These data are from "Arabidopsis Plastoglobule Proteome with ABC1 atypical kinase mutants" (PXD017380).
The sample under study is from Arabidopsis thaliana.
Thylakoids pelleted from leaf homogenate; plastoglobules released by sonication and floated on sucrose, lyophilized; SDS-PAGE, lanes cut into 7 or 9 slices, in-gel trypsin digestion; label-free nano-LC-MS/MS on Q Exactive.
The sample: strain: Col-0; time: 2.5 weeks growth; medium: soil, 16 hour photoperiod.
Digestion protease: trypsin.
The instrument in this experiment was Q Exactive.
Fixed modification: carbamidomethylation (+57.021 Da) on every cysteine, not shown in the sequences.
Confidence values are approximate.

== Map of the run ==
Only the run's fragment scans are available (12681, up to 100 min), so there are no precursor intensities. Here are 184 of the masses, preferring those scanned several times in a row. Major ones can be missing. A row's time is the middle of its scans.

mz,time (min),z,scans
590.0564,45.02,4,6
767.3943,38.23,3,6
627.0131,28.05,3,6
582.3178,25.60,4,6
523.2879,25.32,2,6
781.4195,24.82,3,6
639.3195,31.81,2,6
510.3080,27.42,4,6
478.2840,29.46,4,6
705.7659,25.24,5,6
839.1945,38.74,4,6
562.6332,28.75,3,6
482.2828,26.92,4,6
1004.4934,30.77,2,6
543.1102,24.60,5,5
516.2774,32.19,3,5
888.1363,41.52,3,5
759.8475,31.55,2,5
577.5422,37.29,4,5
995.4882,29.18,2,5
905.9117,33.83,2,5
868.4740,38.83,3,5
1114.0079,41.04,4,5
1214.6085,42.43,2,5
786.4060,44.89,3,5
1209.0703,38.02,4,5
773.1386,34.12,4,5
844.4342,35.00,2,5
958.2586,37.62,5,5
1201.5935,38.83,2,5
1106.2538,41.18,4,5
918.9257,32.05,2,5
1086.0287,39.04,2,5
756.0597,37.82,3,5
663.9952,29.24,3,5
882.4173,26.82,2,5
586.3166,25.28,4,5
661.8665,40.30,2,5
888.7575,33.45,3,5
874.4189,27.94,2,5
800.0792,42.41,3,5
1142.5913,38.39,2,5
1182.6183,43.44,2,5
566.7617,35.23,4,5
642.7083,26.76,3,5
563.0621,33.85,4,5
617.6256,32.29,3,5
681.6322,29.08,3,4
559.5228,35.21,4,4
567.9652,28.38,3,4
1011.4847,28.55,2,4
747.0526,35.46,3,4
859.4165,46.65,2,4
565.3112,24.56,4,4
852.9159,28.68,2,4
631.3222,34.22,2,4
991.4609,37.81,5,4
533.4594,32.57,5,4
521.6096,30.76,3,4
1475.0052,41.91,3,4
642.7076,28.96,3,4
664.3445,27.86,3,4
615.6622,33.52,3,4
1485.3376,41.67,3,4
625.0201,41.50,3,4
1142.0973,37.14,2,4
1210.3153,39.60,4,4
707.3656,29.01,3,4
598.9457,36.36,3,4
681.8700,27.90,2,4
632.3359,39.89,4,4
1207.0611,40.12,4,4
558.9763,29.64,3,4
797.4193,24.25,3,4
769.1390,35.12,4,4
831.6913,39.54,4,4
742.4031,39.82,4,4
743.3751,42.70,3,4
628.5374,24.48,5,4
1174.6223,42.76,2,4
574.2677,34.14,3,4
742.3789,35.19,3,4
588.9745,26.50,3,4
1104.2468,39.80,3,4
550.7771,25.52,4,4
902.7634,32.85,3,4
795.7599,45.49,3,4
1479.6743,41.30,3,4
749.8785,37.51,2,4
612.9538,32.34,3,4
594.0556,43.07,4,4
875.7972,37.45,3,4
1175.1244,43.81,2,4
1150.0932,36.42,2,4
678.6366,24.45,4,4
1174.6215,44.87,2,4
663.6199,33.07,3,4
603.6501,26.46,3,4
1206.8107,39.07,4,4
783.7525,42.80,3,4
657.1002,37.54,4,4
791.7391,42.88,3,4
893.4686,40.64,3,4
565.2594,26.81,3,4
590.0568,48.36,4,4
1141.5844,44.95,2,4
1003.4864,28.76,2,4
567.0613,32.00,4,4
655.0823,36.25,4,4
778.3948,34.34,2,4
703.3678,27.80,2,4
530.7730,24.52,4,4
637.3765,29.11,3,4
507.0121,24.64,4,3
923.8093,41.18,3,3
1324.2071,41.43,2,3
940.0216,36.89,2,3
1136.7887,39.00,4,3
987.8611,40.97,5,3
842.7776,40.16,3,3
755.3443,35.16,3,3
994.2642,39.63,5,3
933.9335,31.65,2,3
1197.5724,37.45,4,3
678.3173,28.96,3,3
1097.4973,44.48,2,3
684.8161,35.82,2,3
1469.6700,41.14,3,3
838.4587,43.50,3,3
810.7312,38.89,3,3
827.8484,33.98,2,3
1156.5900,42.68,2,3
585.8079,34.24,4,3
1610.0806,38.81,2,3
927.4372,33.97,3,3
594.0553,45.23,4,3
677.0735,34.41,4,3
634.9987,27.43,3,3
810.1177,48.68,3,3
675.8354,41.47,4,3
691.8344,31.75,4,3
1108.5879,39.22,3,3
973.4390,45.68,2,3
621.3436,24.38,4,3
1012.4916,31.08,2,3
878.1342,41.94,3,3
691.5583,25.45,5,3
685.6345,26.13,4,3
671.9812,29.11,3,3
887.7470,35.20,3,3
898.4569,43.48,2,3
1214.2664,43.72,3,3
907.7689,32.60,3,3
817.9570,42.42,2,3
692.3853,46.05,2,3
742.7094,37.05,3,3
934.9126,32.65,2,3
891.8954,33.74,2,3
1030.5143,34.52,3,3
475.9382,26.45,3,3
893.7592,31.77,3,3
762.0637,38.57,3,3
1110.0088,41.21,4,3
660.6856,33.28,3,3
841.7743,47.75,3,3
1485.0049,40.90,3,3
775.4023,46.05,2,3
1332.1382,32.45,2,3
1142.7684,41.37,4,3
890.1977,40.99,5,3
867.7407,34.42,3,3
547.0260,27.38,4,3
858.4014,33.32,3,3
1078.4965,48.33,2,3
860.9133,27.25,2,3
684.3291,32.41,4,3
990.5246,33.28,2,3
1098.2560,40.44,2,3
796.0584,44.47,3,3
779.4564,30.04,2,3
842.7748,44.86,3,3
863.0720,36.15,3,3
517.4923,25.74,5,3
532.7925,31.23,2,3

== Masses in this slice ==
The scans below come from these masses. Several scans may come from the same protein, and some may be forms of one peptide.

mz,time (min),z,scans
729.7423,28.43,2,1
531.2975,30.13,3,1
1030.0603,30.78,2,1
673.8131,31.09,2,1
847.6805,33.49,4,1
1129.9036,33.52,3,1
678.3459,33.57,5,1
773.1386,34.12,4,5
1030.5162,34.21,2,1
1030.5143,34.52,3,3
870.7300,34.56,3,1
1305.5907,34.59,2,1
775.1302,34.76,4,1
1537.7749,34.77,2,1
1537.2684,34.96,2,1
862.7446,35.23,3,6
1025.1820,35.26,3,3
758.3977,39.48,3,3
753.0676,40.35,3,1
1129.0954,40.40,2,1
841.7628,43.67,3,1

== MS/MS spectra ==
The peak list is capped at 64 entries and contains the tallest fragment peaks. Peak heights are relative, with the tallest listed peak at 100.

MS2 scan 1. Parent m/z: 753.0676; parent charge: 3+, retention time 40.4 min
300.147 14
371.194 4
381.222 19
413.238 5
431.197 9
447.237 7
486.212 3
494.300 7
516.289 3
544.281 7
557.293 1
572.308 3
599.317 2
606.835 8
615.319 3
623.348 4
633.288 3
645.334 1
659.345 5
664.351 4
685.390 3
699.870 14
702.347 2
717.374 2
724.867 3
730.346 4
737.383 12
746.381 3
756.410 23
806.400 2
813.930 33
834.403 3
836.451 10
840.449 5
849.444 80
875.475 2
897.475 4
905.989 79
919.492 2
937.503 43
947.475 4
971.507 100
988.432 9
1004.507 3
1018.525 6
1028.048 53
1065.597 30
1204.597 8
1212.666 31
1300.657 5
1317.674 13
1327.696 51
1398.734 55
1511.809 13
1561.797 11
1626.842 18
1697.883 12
Best match: TTIMLADLADFKTVNEIYAK [confident]
What each peak is: 371.194 -> int ADLA | 431.197 -> int MLAD | 494.300 -> y4 | 606.835 -> y10++ | 623.348 -> y5 | 664.351 -> y11++ | 699.870 -> y12++ | 737.383 -> y6 | 746.381 -> b7 | 756.410 -> y13++ | 813.930 -> y14++ | 836.451 -> y7 | 849.444 -> y15++ | 897.475 -> y16-NH3++ | 905.989 -> y16++ | 919.492 -> y8-H2O | 937.503 -> y8 | 971.507 -> y17++ | 1028.048 -> y18++ | 1065.597 -> y9 | 1212.666 -> y10 | 1327.696 -> y11 | 1398.734 -> y12 | 1511.809 -> y13 | 1626.842 -> y14 | 1697.883 -> y15

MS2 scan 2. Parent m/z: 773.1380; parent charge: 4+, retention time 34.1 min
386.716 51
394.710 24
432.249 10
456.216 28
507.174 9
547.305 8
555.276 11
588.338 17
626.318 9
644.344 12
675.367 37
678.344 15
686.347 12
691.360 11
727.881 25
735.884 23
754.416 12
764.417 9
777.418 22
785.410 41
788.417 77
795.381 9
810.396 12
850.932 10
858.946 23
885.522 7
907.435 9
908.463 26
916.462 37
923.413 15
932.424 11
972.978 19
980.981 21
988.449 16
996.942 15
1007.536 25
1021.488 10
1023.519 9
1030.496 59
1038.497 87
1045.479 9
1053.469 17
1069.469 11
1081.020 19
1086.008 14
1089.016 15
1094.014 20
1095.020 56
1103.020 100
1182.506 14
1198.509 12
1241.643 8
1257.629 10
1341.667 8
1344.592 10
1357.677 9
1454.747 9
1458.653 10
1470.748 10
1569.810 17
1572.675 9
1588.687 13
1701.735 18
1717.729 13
Best match: IVFKNNAGYPH[Oxidation]NVVFDEDEIPSGVDVAK [possible]; IVFKNNAGYP[Oxidation]HNVVFDEDEIPSGVDVAK [unlikely]
These differ only in where the modification sits.
What each peak is for the leading candidate: 386.716 -> y8++ | 432.249 -> y4 | 507.174 -> int FDED | 555.276 -> int PSGVDV | 588.338 -> y6 | 675.367 -> y7 | 686.347 -> b12++ | 735.884 -> b13++ | 754.416 -> y8-H2O | 785.410 -> b14++ | 810.396 -> y15++ | 850.932 -> y16-H2O++ | 858.946 -> b15++ | 885.522 -> y9 | 916.462 -> b16++ | 980.981 -> b17++ | 1007.536 -> b9 | 1038.497 -> b18++ | 1094.014 -> b19-H2O++ | 1103.020 -> b19++ | 1257.629 -> b11 | 1470.748 -> b13 | 1569.810 -> b14

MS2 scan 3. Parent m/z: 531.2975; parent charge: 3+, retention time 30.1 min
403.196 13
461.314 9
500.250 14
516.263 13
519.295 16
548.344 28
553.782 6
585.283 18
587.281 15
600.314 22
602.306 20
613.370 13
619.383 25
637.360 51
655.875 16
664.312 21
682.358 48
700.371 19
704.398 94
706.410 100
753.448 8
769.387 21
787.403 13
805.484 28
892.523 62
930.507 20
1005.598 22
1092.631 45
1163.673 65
Best match: SPPFASLSVSASSVKK [confident]
What each peak is: 461.314 -> y4 | 500.250 -> b5 | 548.344 -> y5 | 587.281 -> b6 | 619.383 -> y6 | 655.875 -> y13++ | 682.358 -> b7-H2O | 700.371 -> b7 | 704.398 -> y14++ | 706.410 -> y7 | 769.387 -> b8-H2O | 787.403 -> b8 | 805.484 -> y8 | 892.523 -> y9 | 1005.598 -> y10 | 1092.631 -> y11 | 1163.673 -> y12

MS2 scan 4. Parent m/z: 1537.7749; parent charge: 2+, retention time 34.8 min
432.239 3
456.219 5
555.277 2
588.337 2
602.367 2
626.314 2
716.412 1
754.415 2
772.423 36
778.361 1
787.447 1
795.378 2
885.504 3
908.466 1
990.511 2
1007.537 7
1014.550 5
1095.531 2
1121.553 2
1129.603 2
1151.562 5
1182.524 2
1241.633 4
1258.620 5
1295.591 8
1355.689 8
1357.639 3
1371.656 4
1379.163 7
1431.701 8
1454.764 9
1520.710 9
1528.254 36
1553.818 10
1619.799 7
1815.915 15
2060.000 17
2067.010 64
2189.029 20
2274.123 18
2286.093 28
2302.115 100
Best match: IVFKNNAGYPHNVVFDEDEIPSGVDVAK at M+1 [confident]
What each peak is: 432.239 -> y4 | 555.277 -> int PSGVDV | 588.337 -> y6 | 602.367 -> b5 | 716.412 -> b6 | 754.415 -> y8-H2O | 772.423 -> y8 | 787.447 -> b7 | 885.504 -> y9 | 908.466 -> b16++ | 990.511 -> b9-NH3 | 1007.537 -> b9 | 1014.550 -> y10 | 1151.562 -> b20++ | 1241.633 -> b11 | 1258.620 -> y12 | 1355.689 -> b12 | 1357.639 -> y25++ | 1379.163 -> b25++ | 1454.764 -> b13 | 1520.710 -> y14 | 1528.254 -> parent-H2O++ | 1553.818 -> b14 | 1619.799 -> y15 | 1815.915 -> b16 | 2060.000 -> b18 | 2067.010 -> y19 | 2189.029 -> b19 | 2274.123 -> a20 | 2302.115 -> b20

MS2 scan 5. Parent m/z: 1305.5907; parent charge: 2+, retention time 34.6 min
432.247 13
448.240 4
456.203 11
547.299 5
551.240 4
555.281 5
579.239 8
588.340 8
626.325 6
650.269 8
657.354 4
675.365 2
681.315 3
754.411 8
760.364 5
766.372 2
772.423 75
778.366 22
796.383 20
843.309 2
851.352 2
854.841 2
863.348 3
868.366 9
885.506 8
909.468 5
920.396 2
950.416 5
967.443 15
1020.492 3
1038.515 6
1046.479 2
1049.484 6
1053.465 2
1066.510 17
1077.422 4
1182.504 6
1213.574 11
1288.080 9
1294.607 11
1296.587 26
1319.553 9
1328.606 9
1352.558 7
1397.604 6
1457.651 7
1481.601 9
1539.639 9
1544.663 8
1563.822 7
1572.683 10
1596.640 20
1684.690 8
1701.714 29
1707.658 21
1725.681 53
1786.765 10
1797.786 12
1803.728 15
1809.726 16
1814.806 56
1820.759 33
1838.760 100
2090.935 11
Best match: NNAGYPHNVVFDEDEIPSGVDVAK + an aluminium ion in place of three protons (+23.958 Da) (site open) [probable]
What each peak is: 432.247 -> y4 | 547.299 -> int PHNVV | 555.281 -> int PSGVDV | 588.340 -> y6 | 657.354 -> y7-H2O | 675.365 -> y7 | 754.411 -> y8-H2O | 772.423 -> y8 | 851.352 -> b8-NH3 | 863.348 -> b15++ | 868.366 -> b8 | 885.506 -> y9 | 950.416 -> b9-NH3 | 967.443 -> b9 | 1020.492 -> y10-H2O | 1038.515 -> y10 | 1049.484 -> b10-NH3 | 1066.510 -> b10 | 1213.574 -> b11 | 1296.587 -> parent-H2O++ | 1328.606 -> b12 | 1397.604 -> y13 | 1457.651 -> b13 | 1544.663 -> y14 | 1572.683 -> b14 | 1707.658 -> b15-H2O | 1725.681 -> b15 | 1820.759 -> b16-H2O | 1838.760 -> b16

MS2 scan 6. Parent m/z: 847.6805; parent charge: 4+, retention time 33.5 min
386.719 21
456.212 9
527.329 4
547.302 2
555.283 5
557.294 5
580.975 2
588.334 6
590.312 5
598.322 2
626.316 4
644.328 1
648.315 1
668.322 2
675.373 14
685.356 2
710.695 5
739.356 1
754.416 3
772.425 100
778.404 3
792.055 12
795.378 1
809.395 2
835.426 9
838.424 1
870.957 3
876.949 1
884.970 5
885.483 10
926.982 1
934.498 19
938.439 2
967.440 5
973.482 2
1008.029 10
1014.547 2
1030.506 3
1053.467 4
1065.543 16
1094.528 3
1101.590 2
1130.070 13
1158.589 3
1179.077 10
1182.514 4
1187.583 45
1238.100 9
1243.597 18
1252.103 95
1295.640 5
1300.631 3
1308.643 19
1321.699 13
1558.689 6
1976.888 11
Compared with scan 5, the neutral mass is about 777.53 Da heavier. Recurring here: that scan's y6, y7 and y8. Moved by the same mass, divided by the ion's charge: scan 5's b15++ to 1252.103 (b22++ here).
Best match: GEKIVFKNNAGYPHNVVFDEDEIPSGVDVAK [confident]
What each peak is: 386.719 -> y8++ | 456.212 -> int PSGVD | 527.329 -> b5 | 547.302 -> int PHNVV | 555.283 -> int PSGVDV | 557.294 -> b15+++ | 588.334 -> y6 | 590.312 -> b16+++ | 675.373 -> y7 | 710.695 -> b19+++ | 754.416 -> y8-H2O | 772.425 -> y8 | 778.404 -> b14++ | 792.055 -> b21+++ | 835.426 -> b15++ | 884.970 -> b16++ | 934.498 -> b17++ | 1008.029 -> b18++ | 1014.547 -> y10 | 1065.543 -> b19++ | 1101.590 -> b10 | 1130.070 -> b20++ | 1179.077 -> b21-NH3++ | 1187.583 -> b21++ | 1243.597 -> b22-NH3++ | 1252.103 -> b22++ | 1308.643 -> b23++ | 1321.699 -> b12

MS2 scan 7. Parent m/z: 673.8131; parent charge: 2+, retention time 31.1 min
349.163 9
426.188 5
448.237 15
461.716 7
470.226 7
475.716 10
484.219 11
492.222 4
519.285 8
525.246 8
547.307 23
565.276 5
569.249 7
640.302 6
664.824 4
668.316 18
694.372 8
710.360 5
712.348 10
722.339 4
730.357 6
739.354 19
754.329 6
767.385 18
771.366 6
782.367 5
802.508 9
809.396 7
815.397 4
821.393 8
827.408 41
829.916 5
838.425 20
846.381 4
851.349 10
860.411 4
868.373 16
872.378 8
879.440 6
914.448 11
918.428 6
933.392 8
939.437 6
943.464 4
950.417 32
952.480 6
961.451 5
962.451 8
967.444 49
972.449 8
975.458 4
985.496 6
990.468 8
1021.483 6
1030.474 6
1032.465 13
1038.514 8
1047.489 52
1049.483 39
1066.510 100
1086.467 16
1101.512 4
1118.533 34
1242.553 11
Relative to scan 5, this peptide measures about 1263.56 Da lighter. Shared peaks include that scan's b8, b9 and b10.
Best match: NNAGYPHNVVFD [confident]
What each peak is: 349.163 -> int PHN | 475.716 -> b9-NH3++ | 484.219 -> b9++ | 525.246 -> b10-NH3++ | 694.372 -> int PHNVVF | 712.348 -> y6-H2O | 730.357 -> y6 | 754.329 -> b7 | 809.396 -> y7-H2O | 827.408 -> y7 | 851.349 -> b8-NH3 | 868.373 -> b8 | 950.417 -> b9-NH3 | 967.444 -> b9 | 972.449 -> y8-H2O | 990.468 -> y8 | 1030.474 -> y9-NH3 | 1038.514 -> a10 | 1047.489 -> y9 | 1049.483 -> b10-NH3 | 1066.510 -> b10 | 1101.512 -> y10-NH3 | 1118.533 -> y10

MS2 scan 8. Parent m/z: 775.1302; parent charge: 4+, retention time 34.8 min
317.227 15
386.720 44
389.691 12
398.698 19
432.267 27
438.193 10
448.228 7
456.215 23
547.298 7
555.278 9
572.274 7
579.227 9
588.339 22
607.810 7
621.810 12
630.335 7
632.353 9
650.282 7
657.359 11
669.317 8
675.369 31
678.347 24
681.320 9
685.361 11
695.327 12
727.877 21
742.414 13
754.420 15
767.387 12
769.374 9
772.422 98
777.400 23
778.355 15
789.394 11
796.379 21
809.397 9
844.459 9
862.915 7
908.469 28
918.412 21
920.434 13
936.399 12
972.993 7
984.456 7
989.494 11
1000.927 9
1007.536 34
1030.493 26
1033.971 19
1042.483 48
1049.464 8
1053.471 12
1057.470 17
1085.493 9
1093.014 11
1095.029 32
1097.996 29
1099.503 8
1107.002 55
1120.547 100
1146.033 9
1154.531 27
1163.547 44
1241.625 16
Relative to scan 5, this peptide measures about 487.32 Da heavier. Shared peaks include scan 5's y6, y7 and y8. Shifted by that mass, divided by the ion's charge: scan 5's b15++ to 1107.002 (b19++ here).
Best match: IVFKNNAGYPHNVVFDEDEIPSGVDVAK and an aluminium ion in place of three protons (+23.958 Da), position not fixed by the fragments [probable]
What each peak is: 386.720 -> y8++ | 547.298 -> int PHNVV | 555.278 -> int PSGVDV | 588.339 -> y6 | 657.359 -> y7-H2O | 675.369 -> y7 | 678.347 -> b12++ | 695.327 -> b18+++ | 727.877 -> b13++ | 754.420 -> y8-H2O | 772.422 -> y8 | 777.400 -> b14++ | 844.459 -> b8 | 862.915 -> y16-H2O++ | 908.469 -> b16++ | 972.993 -> b17++ | 984.456 -> b27+++ | 1007.536 -> b9 | 1033.971 -> b18-NH3++ | 1042.483 -> b18++ | 1097.996 -> b19-H2O++ | 1107.002 -> b19++ | 1154.531 -> b20-H2O++ | 1163.547 -> b20++ | 1241.625 -> b11

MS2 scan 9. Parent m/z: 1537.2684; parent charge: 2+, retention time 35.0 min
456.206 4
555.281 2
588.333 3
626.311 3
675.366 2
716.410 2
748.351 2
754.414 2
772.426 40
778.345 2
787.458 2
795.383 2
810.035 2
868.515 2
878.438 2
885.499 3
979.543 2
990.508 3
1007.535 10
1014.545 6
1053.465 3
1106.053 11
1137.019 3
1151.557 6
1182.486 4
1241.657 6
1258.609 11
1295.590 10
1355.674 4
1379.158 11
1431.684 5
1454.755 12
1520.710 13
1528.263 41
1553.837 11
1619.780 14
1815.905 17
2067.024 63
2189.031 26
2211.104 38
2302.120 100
Relative to scan 8, this peptide measures about 23.97 Da lighter. The peaks in common include that scan's b9, y6, y7 and y8. Shifted by that mass, divided by the ion's charge: scan 8's b20++ to 1151.557.
Best match: IVFKNNAGYPHNVVFDEDEIPSGVDVAK [confident]
What each peak is: 456.206 -> int PSGVD | 555.281 -> int PSGVDV | 588.333 -> y6 | 675.366 -> y7 | 716.410 -> b6 | 754.414 -> y8-H2O | 772.426 -> y8 | 787.458 -> b7 | 885.499 -> y9 | 990.508 -> b9-NH3 | 1007.535 -> b9 | 1014.545 -> y10 | 1151.557 -> b20++ | 1241.657 -> b11 | 1258.609 -> y12 | 1355.674 -> b12 | 1379.158 -> b25++ | 1454.755 -> b13 | 1520.710 -> y14 | 1528.263 -> parent-H2O++ | 1553.837 -> b14 | 1619.780 -> y15 | 1815.905 -> b16 | 2067.024 -> y19 | 2189.031 -> b19 | 2302.120 -> b20

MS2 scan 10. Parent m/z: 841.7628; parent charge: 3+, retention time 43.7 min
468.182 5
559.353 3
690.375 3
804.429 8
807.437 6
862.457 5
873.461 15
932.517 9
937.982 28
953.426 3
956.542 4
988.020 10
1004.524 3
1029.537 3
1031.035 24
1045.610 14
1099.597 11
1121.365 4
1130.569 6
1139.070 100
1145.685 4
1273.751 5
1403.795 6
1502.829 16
Best match: FVSESVEDQTEQVLKNMGEILK [probable]
What each peak is: 804.429 -> y7 | 807.437 -> y14-NH3++ | 873.461 -> y15++ | 932.517 -> y8 | 937.982 -> y16++ | 1031.035 -> y18++ | 1045.610 -> y9 | 1139.070 -> y20++ | 1502.829 -> y13

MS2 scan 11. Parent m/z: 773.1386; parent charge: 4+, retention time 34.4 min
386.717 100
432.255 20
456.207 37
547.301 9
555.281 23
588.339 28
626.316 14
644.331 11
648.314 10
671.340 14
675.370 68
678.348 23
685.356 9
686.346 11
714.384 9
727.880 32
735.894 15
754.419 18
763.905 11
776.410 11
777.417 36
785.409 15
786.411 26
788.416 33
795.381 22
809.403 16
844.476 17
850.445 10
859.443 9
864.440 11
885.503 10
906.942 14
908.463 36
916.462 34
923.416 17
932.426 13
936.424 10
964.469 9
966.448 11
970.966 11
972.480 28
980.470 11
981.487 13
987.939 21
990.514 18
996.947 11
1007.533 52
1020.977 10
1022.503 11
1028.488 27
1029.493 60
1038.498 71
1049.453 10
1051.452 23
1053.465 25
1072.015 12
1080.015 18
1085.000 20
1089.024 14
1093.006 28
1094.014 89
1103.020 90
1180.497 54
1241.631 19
Best match: no confident match

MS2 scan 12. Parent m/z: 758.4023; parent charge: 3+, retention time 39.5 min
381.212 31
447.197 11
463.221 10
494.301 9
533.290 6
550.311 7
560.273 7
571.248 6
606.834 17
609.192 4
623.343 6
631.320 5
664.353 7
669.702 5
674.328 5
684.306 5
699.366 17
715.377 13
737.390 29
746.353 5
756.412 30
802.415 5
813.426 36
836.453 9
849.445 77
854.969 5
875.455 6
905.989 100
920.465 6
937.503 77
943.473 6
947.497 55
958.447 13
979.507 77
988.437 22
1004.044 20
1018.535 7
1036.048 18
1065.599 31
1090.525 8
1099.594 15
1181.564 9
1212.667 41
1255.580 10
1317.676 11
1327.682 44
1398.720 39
Relative to scan 1, this peptide measures about 16.00 Da heavier. The peaks in common include scan 1's y10, y10++, y11, y11++, y12, y13++, y15++ and y16++. Moved by the same mass, divided by the ion's charge: that scan's y17++ to 979.507, y18++ to 1036.048.
Best match: TTIM[Oxidation]LADLADFKTVNEIYAK [confident]
What each peak is: 381.212 -> y3 | 463.221 -> b4 | 494.301 -> y4 | 606.834 -> y10++ | 623.343 -> y5 | 664.353 -> y11++ | 737.390 -> y6 | 756.412 -> y13++ | 836.453 -> y7 | 849.445 -> y15++ | 875.455 -> b8 | 905.989 -> y16++ | 920.465 -> y8-NH3 | 937.503 -> y8 | 979.507 -> y17++ | 1004.044 -> y18-CH4SO++ | 1036.048 -> y18++ | 1065.599 -> y9 | 1212.667 -> y10 | 1327.682 -> y11 | 1398.720 -> y12

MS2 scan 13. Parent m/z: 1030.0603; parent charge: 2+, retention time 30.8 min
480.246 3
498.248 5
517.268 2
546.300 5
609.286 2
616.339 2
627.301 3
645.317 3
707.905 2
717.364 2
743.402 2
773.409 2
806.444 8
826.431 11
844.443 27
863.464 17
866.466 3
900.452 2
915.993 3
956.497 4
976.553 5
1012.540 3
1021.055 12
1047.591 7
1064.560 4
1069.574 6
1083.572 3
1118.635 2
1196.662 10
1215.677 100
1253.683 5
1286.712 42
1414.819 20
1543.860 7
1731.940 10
Best match: EVVSTEKAPAALGPYSQAIK [confident]
What each peak is: 627.301 -> b6-H2O | 645.317 -> b6 | 707.905 -> y14++ | 773.409 -> b7 | 806.444 -> y7 | 826.431 -> b8-H2O | 844.443 -> b8 | 863.464 -> y8 | 866.466 -> y17++ | 900.452 -> b18++ | 915.993 -> y18++ | 976.553 -> y9 | 1012.540 -> b10 | 1021.055 -> parent-H2O++ | 1047.591 -> y10 | 1083.572 -> b11 | 1118.635 -> y11 | 1196.662 -> b12 | 1215.677 -> y12 | 1253.683 -> b13 | 1286.712 -> y13 | 1414.819 -> y14 | 1543.860 -> y15 | 1731.940 -> y17

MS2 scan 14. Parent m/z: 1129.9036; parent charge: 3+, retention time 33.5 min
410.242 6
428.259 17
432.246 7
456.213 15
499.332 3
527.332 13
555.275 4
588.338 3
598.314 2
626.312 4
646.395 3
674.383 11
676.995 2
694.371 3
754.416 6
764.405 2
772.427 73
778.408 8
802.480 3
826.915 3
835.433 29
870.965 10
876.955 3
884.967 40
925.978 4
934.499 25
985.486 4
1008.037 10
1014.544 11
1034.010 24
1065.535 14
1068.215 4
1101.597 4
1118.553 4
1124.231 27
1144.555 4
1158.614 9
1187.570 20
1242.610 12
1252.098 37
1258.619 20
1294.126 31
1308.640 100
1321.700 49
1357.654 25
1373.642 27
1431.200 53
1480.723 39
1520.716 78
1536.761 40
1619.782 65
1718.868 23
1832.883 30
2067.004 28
The same neutral mass as scan 6, at another charge and at about the same time. Shared peaks include scan 6's b18++, b19++, b21++, b22++, b23++, y6, y8 and y10.
Best match: GEKIVFKNNAGYPHNVVFDEDEIPSGVDVAK [confident]
What each peak is: 410.242 -> b4-H2O | 432.246 -> y4 | 555.275 -> int PSGVDV | 588.338 -> y6 | 646.395 -> a6 | 674.383 -> b6 | 694.371 -> int PHNVVF | 754.416 -> y8-H2O | 772.427 -> y8 | 778.408 -> b14++ | 802.480 -> b7 | 826.915 -> b15-NH3++ | 835.433 -> b15++ | 884.967 -> b16++ | 925.978 -> b17-NH3++ | 934.499 -> b17++ | 985.486 -> y18++ | 1008.037 -> b18++ | 1014.544 -> y10 | 1034.010 -> y19++ | 1065.535 -> b19++ | 1101.597 -> b10 | 1124.231 -> parent-NH3+++ | 1158.614 -> b11 | 1187.570 -> b21++ | 1252.098 -> b22++ | 1258.619 -> y12 | 1308.640 -> b23++ | 1321.700 -> b12 | 1357.654 -> y25++ | 1373.642 -> y13 | 1431.200 -> y26++ | 1480.723 -> y27++ | 1520.716 -> y14 | 1619.782 -> y15 | 1718.868 -> y16 | 1832.883 -> y17 | 2067.004 -> y19

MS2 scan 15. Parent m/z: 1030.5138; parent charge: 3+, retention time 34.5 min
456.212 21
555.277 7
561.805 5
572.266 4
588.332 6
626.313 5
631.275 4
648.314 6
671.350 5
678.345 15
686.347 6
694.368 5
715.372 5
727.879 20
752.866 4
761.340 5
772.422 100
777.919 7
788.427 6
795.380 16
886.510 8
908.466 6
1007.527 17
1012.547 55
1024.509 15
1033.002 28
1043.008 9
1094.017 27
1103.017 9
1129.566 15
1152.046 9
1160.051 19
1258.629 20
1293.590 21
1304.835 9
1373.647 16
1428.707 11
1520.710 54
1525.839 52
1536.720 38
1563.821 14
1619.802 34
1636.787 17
Best match: IVFKNNAGYPH[Oxidation]NVVFDEDEIPSGVDVAK [unlikely]; IVFKNNAGYP[Oxidation]HNVVFDEDEIPSGVDVAK [unlikely]
These differ only in where the modification sits.
What each peak is for the leading candidate: 456.212 -> int PSGVD | 555.277 -> int PSGVDV | 588.332 -> y6 | 686.347 -> b12++ | 772.422 -> y8 | 1007.527 -> b9 | 1024.509 -> parent-H2O+++ | 1033.002 -> y19-H2O++ | 1094.017 -> b19-H2O++ | 1103.017 -> b19++ | 1129.566 -> y11 | 1152.046 -> y21++ | 1258.629 -> y12 | 1373.647 -> y13 | 1520.710 -> y14 | 1619.802 -> y15

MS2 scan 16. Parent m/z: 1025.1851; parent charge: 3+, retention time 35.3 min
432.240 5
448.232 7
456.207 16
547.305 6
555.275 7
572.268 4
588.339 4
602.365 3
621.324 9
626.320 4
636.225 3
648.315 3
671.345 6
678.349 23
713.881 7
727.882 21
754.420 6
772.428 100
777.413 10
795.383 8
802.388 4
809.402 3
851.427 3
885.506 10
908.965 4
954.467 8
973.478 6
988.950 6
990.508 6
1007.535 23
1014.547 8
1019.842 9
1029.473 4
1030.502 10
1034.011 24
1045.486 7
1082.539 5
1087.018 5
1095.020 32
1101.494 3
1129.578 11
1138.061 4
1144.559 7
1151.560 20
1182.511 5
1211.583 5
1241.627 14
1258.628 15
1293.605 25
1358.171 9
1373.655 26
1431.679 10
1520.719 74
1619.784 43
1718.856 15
The same neutral mass as scan 9, at another charge and at about the same time. Shared peaks include that scan's b20++, y6, y8, y9, y10, y12, y14 and y15.
Best match: IVFKNNAGYPHNVVFDEDEIPSGVDVAK [confident]
What each peak is: 432.240 -> y4 | 448.232 -> int PHNV | 456.207 -> int PSGVD | 555.275 -> int PSGVDV | 588.339 -> y6 | 602.365 -> b5 | 621.324 -> b11++ | 678.349 -> b12++ | 727.882 -> b13++ | 754.420 -> y8-H2O | 772.428 -> y8 | 777.413 -> b14++ | 851.427 -> y16-NH3++ | 885.506 -> y9 | 954.467 -> y26+++ | 990.508 -> b9-NH3 | 1007.535 -> b9 | 1014.547 -> y10 | 1030.502 -> b18++ | 1034.011 -> y19++ | 1095.020 -> b19++ | 1129.578 -> y11 | 1151.560 -> b20++ | 1241.627 -> b11 | 1258.628 -> y12 | 1293.605 -> y24++ | 1373.655 -> y13 | 1520.719 -> y14 | 1619.784 -> y15 | 1718.856 -> y16

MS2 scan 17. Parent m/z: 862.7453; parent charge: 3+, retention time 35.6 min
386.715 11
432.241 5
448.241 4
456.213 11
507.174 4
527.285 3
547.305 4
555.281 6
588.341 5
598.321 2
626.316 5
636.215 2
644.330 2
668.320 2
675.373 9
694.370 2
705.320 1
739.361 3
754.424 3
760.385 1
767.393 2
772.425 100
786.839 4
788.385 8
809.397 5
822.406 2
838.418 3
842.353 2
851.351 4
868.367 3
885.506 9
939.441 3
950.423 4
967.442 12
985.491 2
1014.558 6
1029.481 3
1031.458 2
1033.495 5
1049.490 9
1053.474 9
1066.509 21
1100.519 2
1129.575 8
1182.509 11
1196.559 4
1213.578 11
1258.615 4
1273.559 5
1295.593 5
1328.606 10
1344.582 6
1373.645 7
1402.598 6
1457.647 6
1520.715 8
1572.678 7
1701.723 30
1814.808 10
Compared with scan 5, this peptide measures about 23.95 Da lighter. Shared peaks include that scan's b12, b13, b14, y4, y6, y7, y8 and y9. Shifted by that mass: that scan's b15 to 1701.723, b16 to 1814.808, y10 to 1014.558, y13 to 1373.645, y14 to 1520.715.
Best match: NNAGYPHNVVFDEDEIPSGVDVAK [confident]
What each peak is: 386.715 -> y8++ | 432.241 -> y4 | 456.213 -> int PSGVD | 507.174 -> int FDED | 555.281 -> int PSGVDV | 588.341 -> y6 | 675.373 -> y7 | 694.370 -> int PHNVVF | 754.424 -> y8-H2O | 772.425 -> y8 | 786.839 -> b14++ | 842.353 -> b15-H2O++ | 851.351 -> b15++ | 868.367 -> b8 | 885.506 -> y9 | 939.441 -> a9 | 950.423 -> b9-NH3 | 967.442 -> b9 | 985.491 -> y18++ | 1014.558 -> y10 | 1049.490 -> b10-NH3 | 1066.509 -> b10 | 1129.575 -> y11 | 1196.559 -> b11-NH3 | 1213.578 -> b11 | 1258.615 -> y12 | 1328.606 -> b12 | 1373.645 -> y13 | 1457.647 -> b13 | 1520.715 -> y14 | 1572.678 -> b14 | 1701.723 -> b15 | 1814.808 -> b16

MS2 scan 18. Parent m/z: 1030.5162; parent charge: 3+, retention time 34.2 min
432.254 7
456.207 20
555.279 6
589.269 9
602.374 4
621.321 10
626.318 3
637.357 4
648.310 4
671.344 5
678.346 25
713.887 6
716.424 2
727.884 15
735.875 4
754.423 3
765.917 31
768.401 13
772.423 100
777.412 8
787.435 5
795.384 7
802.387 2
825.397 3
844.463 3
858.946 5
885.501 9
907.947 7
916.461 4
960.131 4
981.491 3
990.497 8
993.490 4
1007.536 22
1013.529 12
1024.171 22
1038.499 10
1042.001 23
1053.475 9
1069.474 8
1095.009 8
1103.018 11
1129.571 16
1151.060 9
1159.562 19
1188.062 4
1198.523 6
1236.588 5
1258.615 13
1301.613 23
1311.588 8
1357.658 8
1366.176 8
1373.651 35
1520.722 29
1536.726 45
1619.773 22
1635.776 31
Best match: unknown

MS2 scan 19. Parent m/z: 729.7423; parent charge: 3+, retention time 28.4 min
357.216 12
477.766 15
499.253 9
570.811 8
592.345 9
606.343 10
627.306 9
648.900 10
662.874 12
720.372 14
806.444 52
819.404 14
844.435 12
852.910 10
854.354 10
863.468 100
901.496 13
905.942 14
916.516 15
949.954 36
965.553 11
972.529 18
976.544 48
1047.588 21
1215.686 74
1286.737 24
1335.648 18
Relative to scan 13, the neutral mass is about 128.10 Da heavier. The peaks in common include scan 13's y7, y8, y9, y10 and y12. Shifted by that mass: that scan's b7 to 901.496 (b8 here), b8 to 972.529 (b9 here).
Best match: KEVVSTEKAPAALGPYSQAIK [probable]
What each peak is: 357.216 -> b3 | 477.766 -> b9-H2O++ | 570.811 -> b11++ | 606.343 -> b12++ | 662.874 -> b13++ | 806.444 -> y7 | 863.468 -> y8 | 901.496 -> b8 | 965.553 -> y19++ | 972.529 -> b9 | 976.544 -> y9 | 1047.588 -> y10 | 1215.686 -> y12

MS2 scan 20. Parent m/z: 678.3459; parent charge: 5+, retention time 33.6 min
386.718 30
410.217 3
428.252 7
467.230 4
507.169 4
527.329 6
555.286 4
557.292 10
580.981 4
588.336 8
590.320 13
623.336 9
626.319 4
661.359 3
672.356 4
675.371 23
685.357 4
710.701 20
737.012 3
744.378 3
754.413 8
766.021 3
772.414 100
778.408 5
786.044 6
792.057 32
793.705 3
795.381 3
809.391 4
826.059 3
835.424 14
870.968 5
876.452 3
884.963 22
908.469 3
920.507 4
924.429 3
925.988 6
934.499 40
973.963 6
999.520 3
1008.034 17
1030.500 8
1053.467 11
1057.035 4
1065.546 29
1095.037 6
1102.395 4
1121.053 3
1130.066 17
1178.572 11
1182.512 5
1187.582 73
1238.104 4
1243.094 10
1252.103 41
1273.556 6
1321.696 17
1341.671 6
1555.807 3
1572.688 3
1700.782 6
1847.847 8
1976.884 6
The same neutral mass as scan 6, at another charge and at about the same time. The peaks in common include scan 6's b19+++, b20++, b21++, b21+++, b22++, y6, y7 and y8++.
Best match: GEKIVFKNNAGYPHNVVFDEDEIPSGVDVAK [confident]
What each peak is: 386.718 -> y8++ | 428.252 -> b4 | 557.292 -> b15+++ | 588.336 -> y6 | 623.336 -> b17+++ | 661.359 -> b12++ | 672.356 -> b18+++ | 675.371 -> y7 | 710.701 -> b19+++ | 754.413 -> y8-H2O | 778.408 -> b14++ | 792.057 -> b21+++ | 835.424 -> b15++ | 876.452 -> b16-NH3++ | 884.963 -> b16++ | 925.988 -> b17-NH3++ | 934.499 -> b17++ | 999.520 -> b18-NH3++ | 1008.034 -> b18++ | 1057.035 -> b19-NH3++ | 1065.546 -> b19++ | 1121.053 -> b20-H2O++ | 1130.066 -> b20++ | 1178.572 -> b21-H2O++ | 1187.582 -> b21++ | 1243.094 -> b22-H2O++ | 1252.103 -> b22++ | 1321.696 -> b12 | 1555.807 -> b14

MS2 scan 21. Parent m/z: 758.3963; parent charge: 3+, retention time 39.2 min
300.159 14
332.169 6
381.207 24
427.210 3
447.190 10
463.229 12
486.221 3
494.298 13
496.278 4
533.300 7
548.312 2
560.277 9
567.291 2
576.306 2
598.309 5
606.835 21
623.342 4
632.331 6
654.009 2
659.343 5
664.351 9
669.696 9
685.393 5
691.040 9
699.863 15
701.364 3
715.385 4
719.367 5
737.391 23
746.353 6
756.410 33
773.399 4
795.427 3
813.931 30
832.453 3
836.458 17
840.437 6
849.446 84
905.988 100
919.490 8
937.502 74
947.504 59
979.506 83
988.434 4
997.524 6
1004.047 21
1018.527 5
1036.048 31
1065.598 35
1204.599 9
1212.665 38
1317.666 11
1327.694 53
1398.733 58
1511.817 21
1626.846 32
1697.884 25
Same precursor as scan 12 and at about the same time. Recurring here: scan 12's y11, y11++, y12, y13++, y15++, y16++, y17++ and y18++.
Best match: TTIM[Oxidation]LADLADFKTVNEIYAK [confident]
What each peak is: 300.159 -> int LAD | 447.190 -> int M[Oxidation]LAD | 463.229 -> b4 | 494.298 -> y4 | 533.300 -> y9++ | 548.312 -> a5 | 576.306 -> b5 | 606.835 -> y10++ | 623.342 -> y5 | 664.351 -> y11++ | 699.863 -> y12++ | 719.367 -> b13++ | 737.391 -> y6 | 756.410 -> y13++ | 813.931 -> y14++ | 836.458 -> y7 | 840.437 -> y15-H2O++ | 849.446 -> y15++ | 905.988 -> y16++ | 919.490 -> y8-H2O | 937.502 -> y8 | 947.504 -> y17-CH4SO++ | 979.506 -> y17++ | 997.524 -> b10-CH4SO | 1004.047 -> y18-CH4SO++ | 1036.048 -> y18++ | 1065.598 -> y9 | 1212.665 -> y10 | 1327.694 -> y11 | 1398.733 -> y12 | 1511.817 -> y13 | 1626.846 -> y14 | 1697.884 -> y15

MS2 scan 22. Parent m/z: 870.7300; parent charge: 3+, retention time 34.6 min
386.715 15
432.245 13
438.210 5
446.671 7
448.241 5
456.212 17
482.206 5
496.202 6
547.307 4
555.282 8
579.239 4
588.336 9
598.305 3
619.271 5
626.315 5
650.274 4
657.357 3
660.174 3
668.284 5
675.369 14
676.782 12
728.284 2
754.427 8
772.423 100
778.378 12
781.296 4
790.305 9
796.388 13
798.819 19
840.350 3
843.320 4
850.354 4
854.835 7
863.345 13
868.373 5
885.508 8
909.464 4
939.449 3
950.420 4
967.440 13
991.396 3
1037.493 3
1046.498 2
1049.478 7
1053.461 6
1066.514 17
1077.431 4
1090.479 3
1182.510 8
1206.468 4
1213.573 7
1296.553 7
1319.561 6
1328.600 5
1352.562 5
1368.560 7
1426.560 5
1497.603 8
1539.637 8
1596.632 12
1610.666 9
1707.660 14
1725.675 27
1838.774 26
Best match: NNAGYPHNVVFDEDEIPSGVDVAK and an aluminium ion in place of three protons (+23.958 Da), position not fixed by the fragments [possible]
What each peak is: 386.715 -> y8++ | 432.245 -> y4 | 456.212 -> int PSGVD | 555.282 -> int PSGVDV | 588.336 -> y6 | 657.357 -> y7-H2O | 675.369 -> y7 | 676.782 -> b12++ | 772.423 -> y8 | 790.305 -> b14-NH3++ | 798.819 -> b14++ | 850.354 -> b8-H2O | 854.835 -> b15-NH3++ | 863.345 -> b15++ | 868.373 -> b8 | 885.508 -> y9 | 939.449 -> a9 | 950.420 -> b9-NH3 | 967.440 -> b9 | 1049.478 -> b10-NH3 | 1066.514 -> b10 | 1213.573 -> b11 | 1352.562 -> b12 | 1596.632 -> b14 | 1707.660 -> b15-H2O | 1725.675 -> b15 | 1838.774 -> b16

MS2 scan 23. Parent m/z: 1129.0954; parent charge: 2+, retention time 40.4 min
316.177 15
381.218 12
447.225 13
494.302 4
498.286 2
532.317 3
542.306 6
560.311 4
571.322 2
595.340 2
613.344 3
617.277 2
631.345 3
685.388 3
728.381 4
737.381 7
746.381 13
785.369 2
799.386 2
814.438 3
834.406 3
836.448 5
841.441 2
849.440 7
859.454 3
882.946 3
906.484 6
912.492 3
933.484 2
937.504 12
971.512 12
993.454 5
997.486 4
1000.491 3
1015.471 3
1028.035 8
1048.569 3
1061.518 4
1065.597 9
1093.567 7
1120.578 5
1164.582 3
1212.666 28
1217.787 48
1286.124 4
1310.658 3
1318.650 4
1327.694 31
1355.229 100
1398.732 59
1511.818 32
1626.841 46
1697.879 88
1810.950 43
Same neutral mass as scan 1, in a different charge state and at about the same time. Recurring here: scan 1's y11, y12, y13, y14, y15, y15++, y17++ and y18++.
Best match: TTIMLADLADFKTVNEIYAK [confident]
What each peak is: 381.218 -> y3 | 447.225 -> b4 | 494.302 -> y4 | 532.317 -> a5 | 542.306 -> b5-H2O | 560.311 -> b5 | 613.344 -> b6-H2O | 631.345 -> b6 | 737.381 -> y6 | 746.381 -> b7 | 836.448 -> y7 | 841.441 -> b8-H2O | 849.440 -> y15++ | 859.454 -> b8 | 912.492 -> b9-H2O | 937.504 -> y8 | 971.512 -> y17++ | 1028.035 -> y18++ | 1048.569 -> y9-NH3 | 1065.597 -> y9 | 1120.578 -> parent-NH3++ | 1212.666 -> y10 | 1310.658 -> y11-NH3 | 1327.694 -> y11 | 1398.732 -> y12 | 1511.818 -> y13 | 1626.841 -> y14 | 1697.879 -> y15 | 1810.950 -> y16

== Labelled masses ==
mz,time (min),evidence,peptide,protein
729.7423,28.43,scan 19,KEVVSTEKAPAALGPYSQAIK,RIDA
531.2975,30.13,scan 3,SPPFASLSVSASSVKK,RIDA
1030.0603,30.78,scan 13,EVVSTEKAPAALGPYSQAIK,RIDA
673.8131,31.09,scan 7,NNAGYPHNVVFD,DRT112
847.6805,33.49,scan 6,GEKIVFKNNAGYPHNVVFDEDEIPSGVDVAK,DRT112
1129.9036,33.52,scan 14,GEKIVFKNNAGYPHNVVFDEDEIPSGVDVAK,DRT112
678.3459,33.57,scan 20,GEKIVFKNNAGYPHNVVFDEDEIPSGVDVAK,DRT112
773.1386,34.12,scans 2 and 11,IVFKNNAGYPH[Oxidation]NVVFDEDEIPSGVDVAK (only a guess),"DRT112, if the peptide is right"
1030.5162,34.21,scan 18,not assigned,-
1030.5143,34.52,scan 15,IVFKNNAGYPH[Oxidation]NVVFDEDEIPSGVDVAK (only a guess),"DRT112, if the peptide is right"
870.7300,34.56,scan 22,"NNAGYPHNVVFDEDEIPSGVDVAK and an aluminium ion in place of three protons (+23.958 Da), position not fixed by the fragments (only a guess)","DRT112, if the peptide is right"
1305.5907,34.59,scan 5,"NNAGYPHNVVFDEDEIPSGVDVAK plus an aluminium ion in place of three protons (+23.958 Da), site not determined",DRT112
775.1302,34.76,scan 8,IVFKNNAGYPHNVVFDEDEIPSGVDVAK with an aluminium ion in place of three protons (+23.958 Da); the site is not settled,DRT112
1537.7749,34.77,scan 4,IVFKNNAGYPHNVVFDEDEIPSGVDVAK at M+1,DRT112
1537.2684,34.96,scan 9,IVFKNNAGYPHNVVFDEDEIPSGVDVAK,DRT112
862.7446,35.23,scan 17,NNAGYPHNVVFDEDEIPSGVDVAK,DRT112
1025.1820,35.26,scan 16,IVFKNNAGYPHNVVFDEDEIPSGVDVAK,DRT112
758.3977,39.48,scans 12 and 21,TTIM[Oxidation]LADLADFKTVNEIYAK,RIDA
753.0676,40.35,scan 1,TTIMLADLADFKTVNEIYAK,RIDA
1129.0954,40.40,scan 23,TTIMLADLADFKTVNEIYAK,RIDA
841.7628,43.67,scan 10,FVSESVEDQTEQVLKNMGEILK,RIDA

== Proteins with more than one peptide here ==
- Scans 1, 3, 10, 12, 13, 19, 21 and 23: 5 peptides of Reactive Intermediate Deaminase A, chloroplastic (RIDA, Q94JQ4). These scans cover residues 49-84, 104-125 and 137-156 of its 187 residues.
- Scans 4, 5, 6, 7, 8, 9, 14, 16, 17 and 20: 4 peptides of Plastocyanin major isoform, chloroplastic (DRT112, P42699). These scans cover residues 92-122 of its 167 residues. Scans 2, 15 and 22 may belong here too.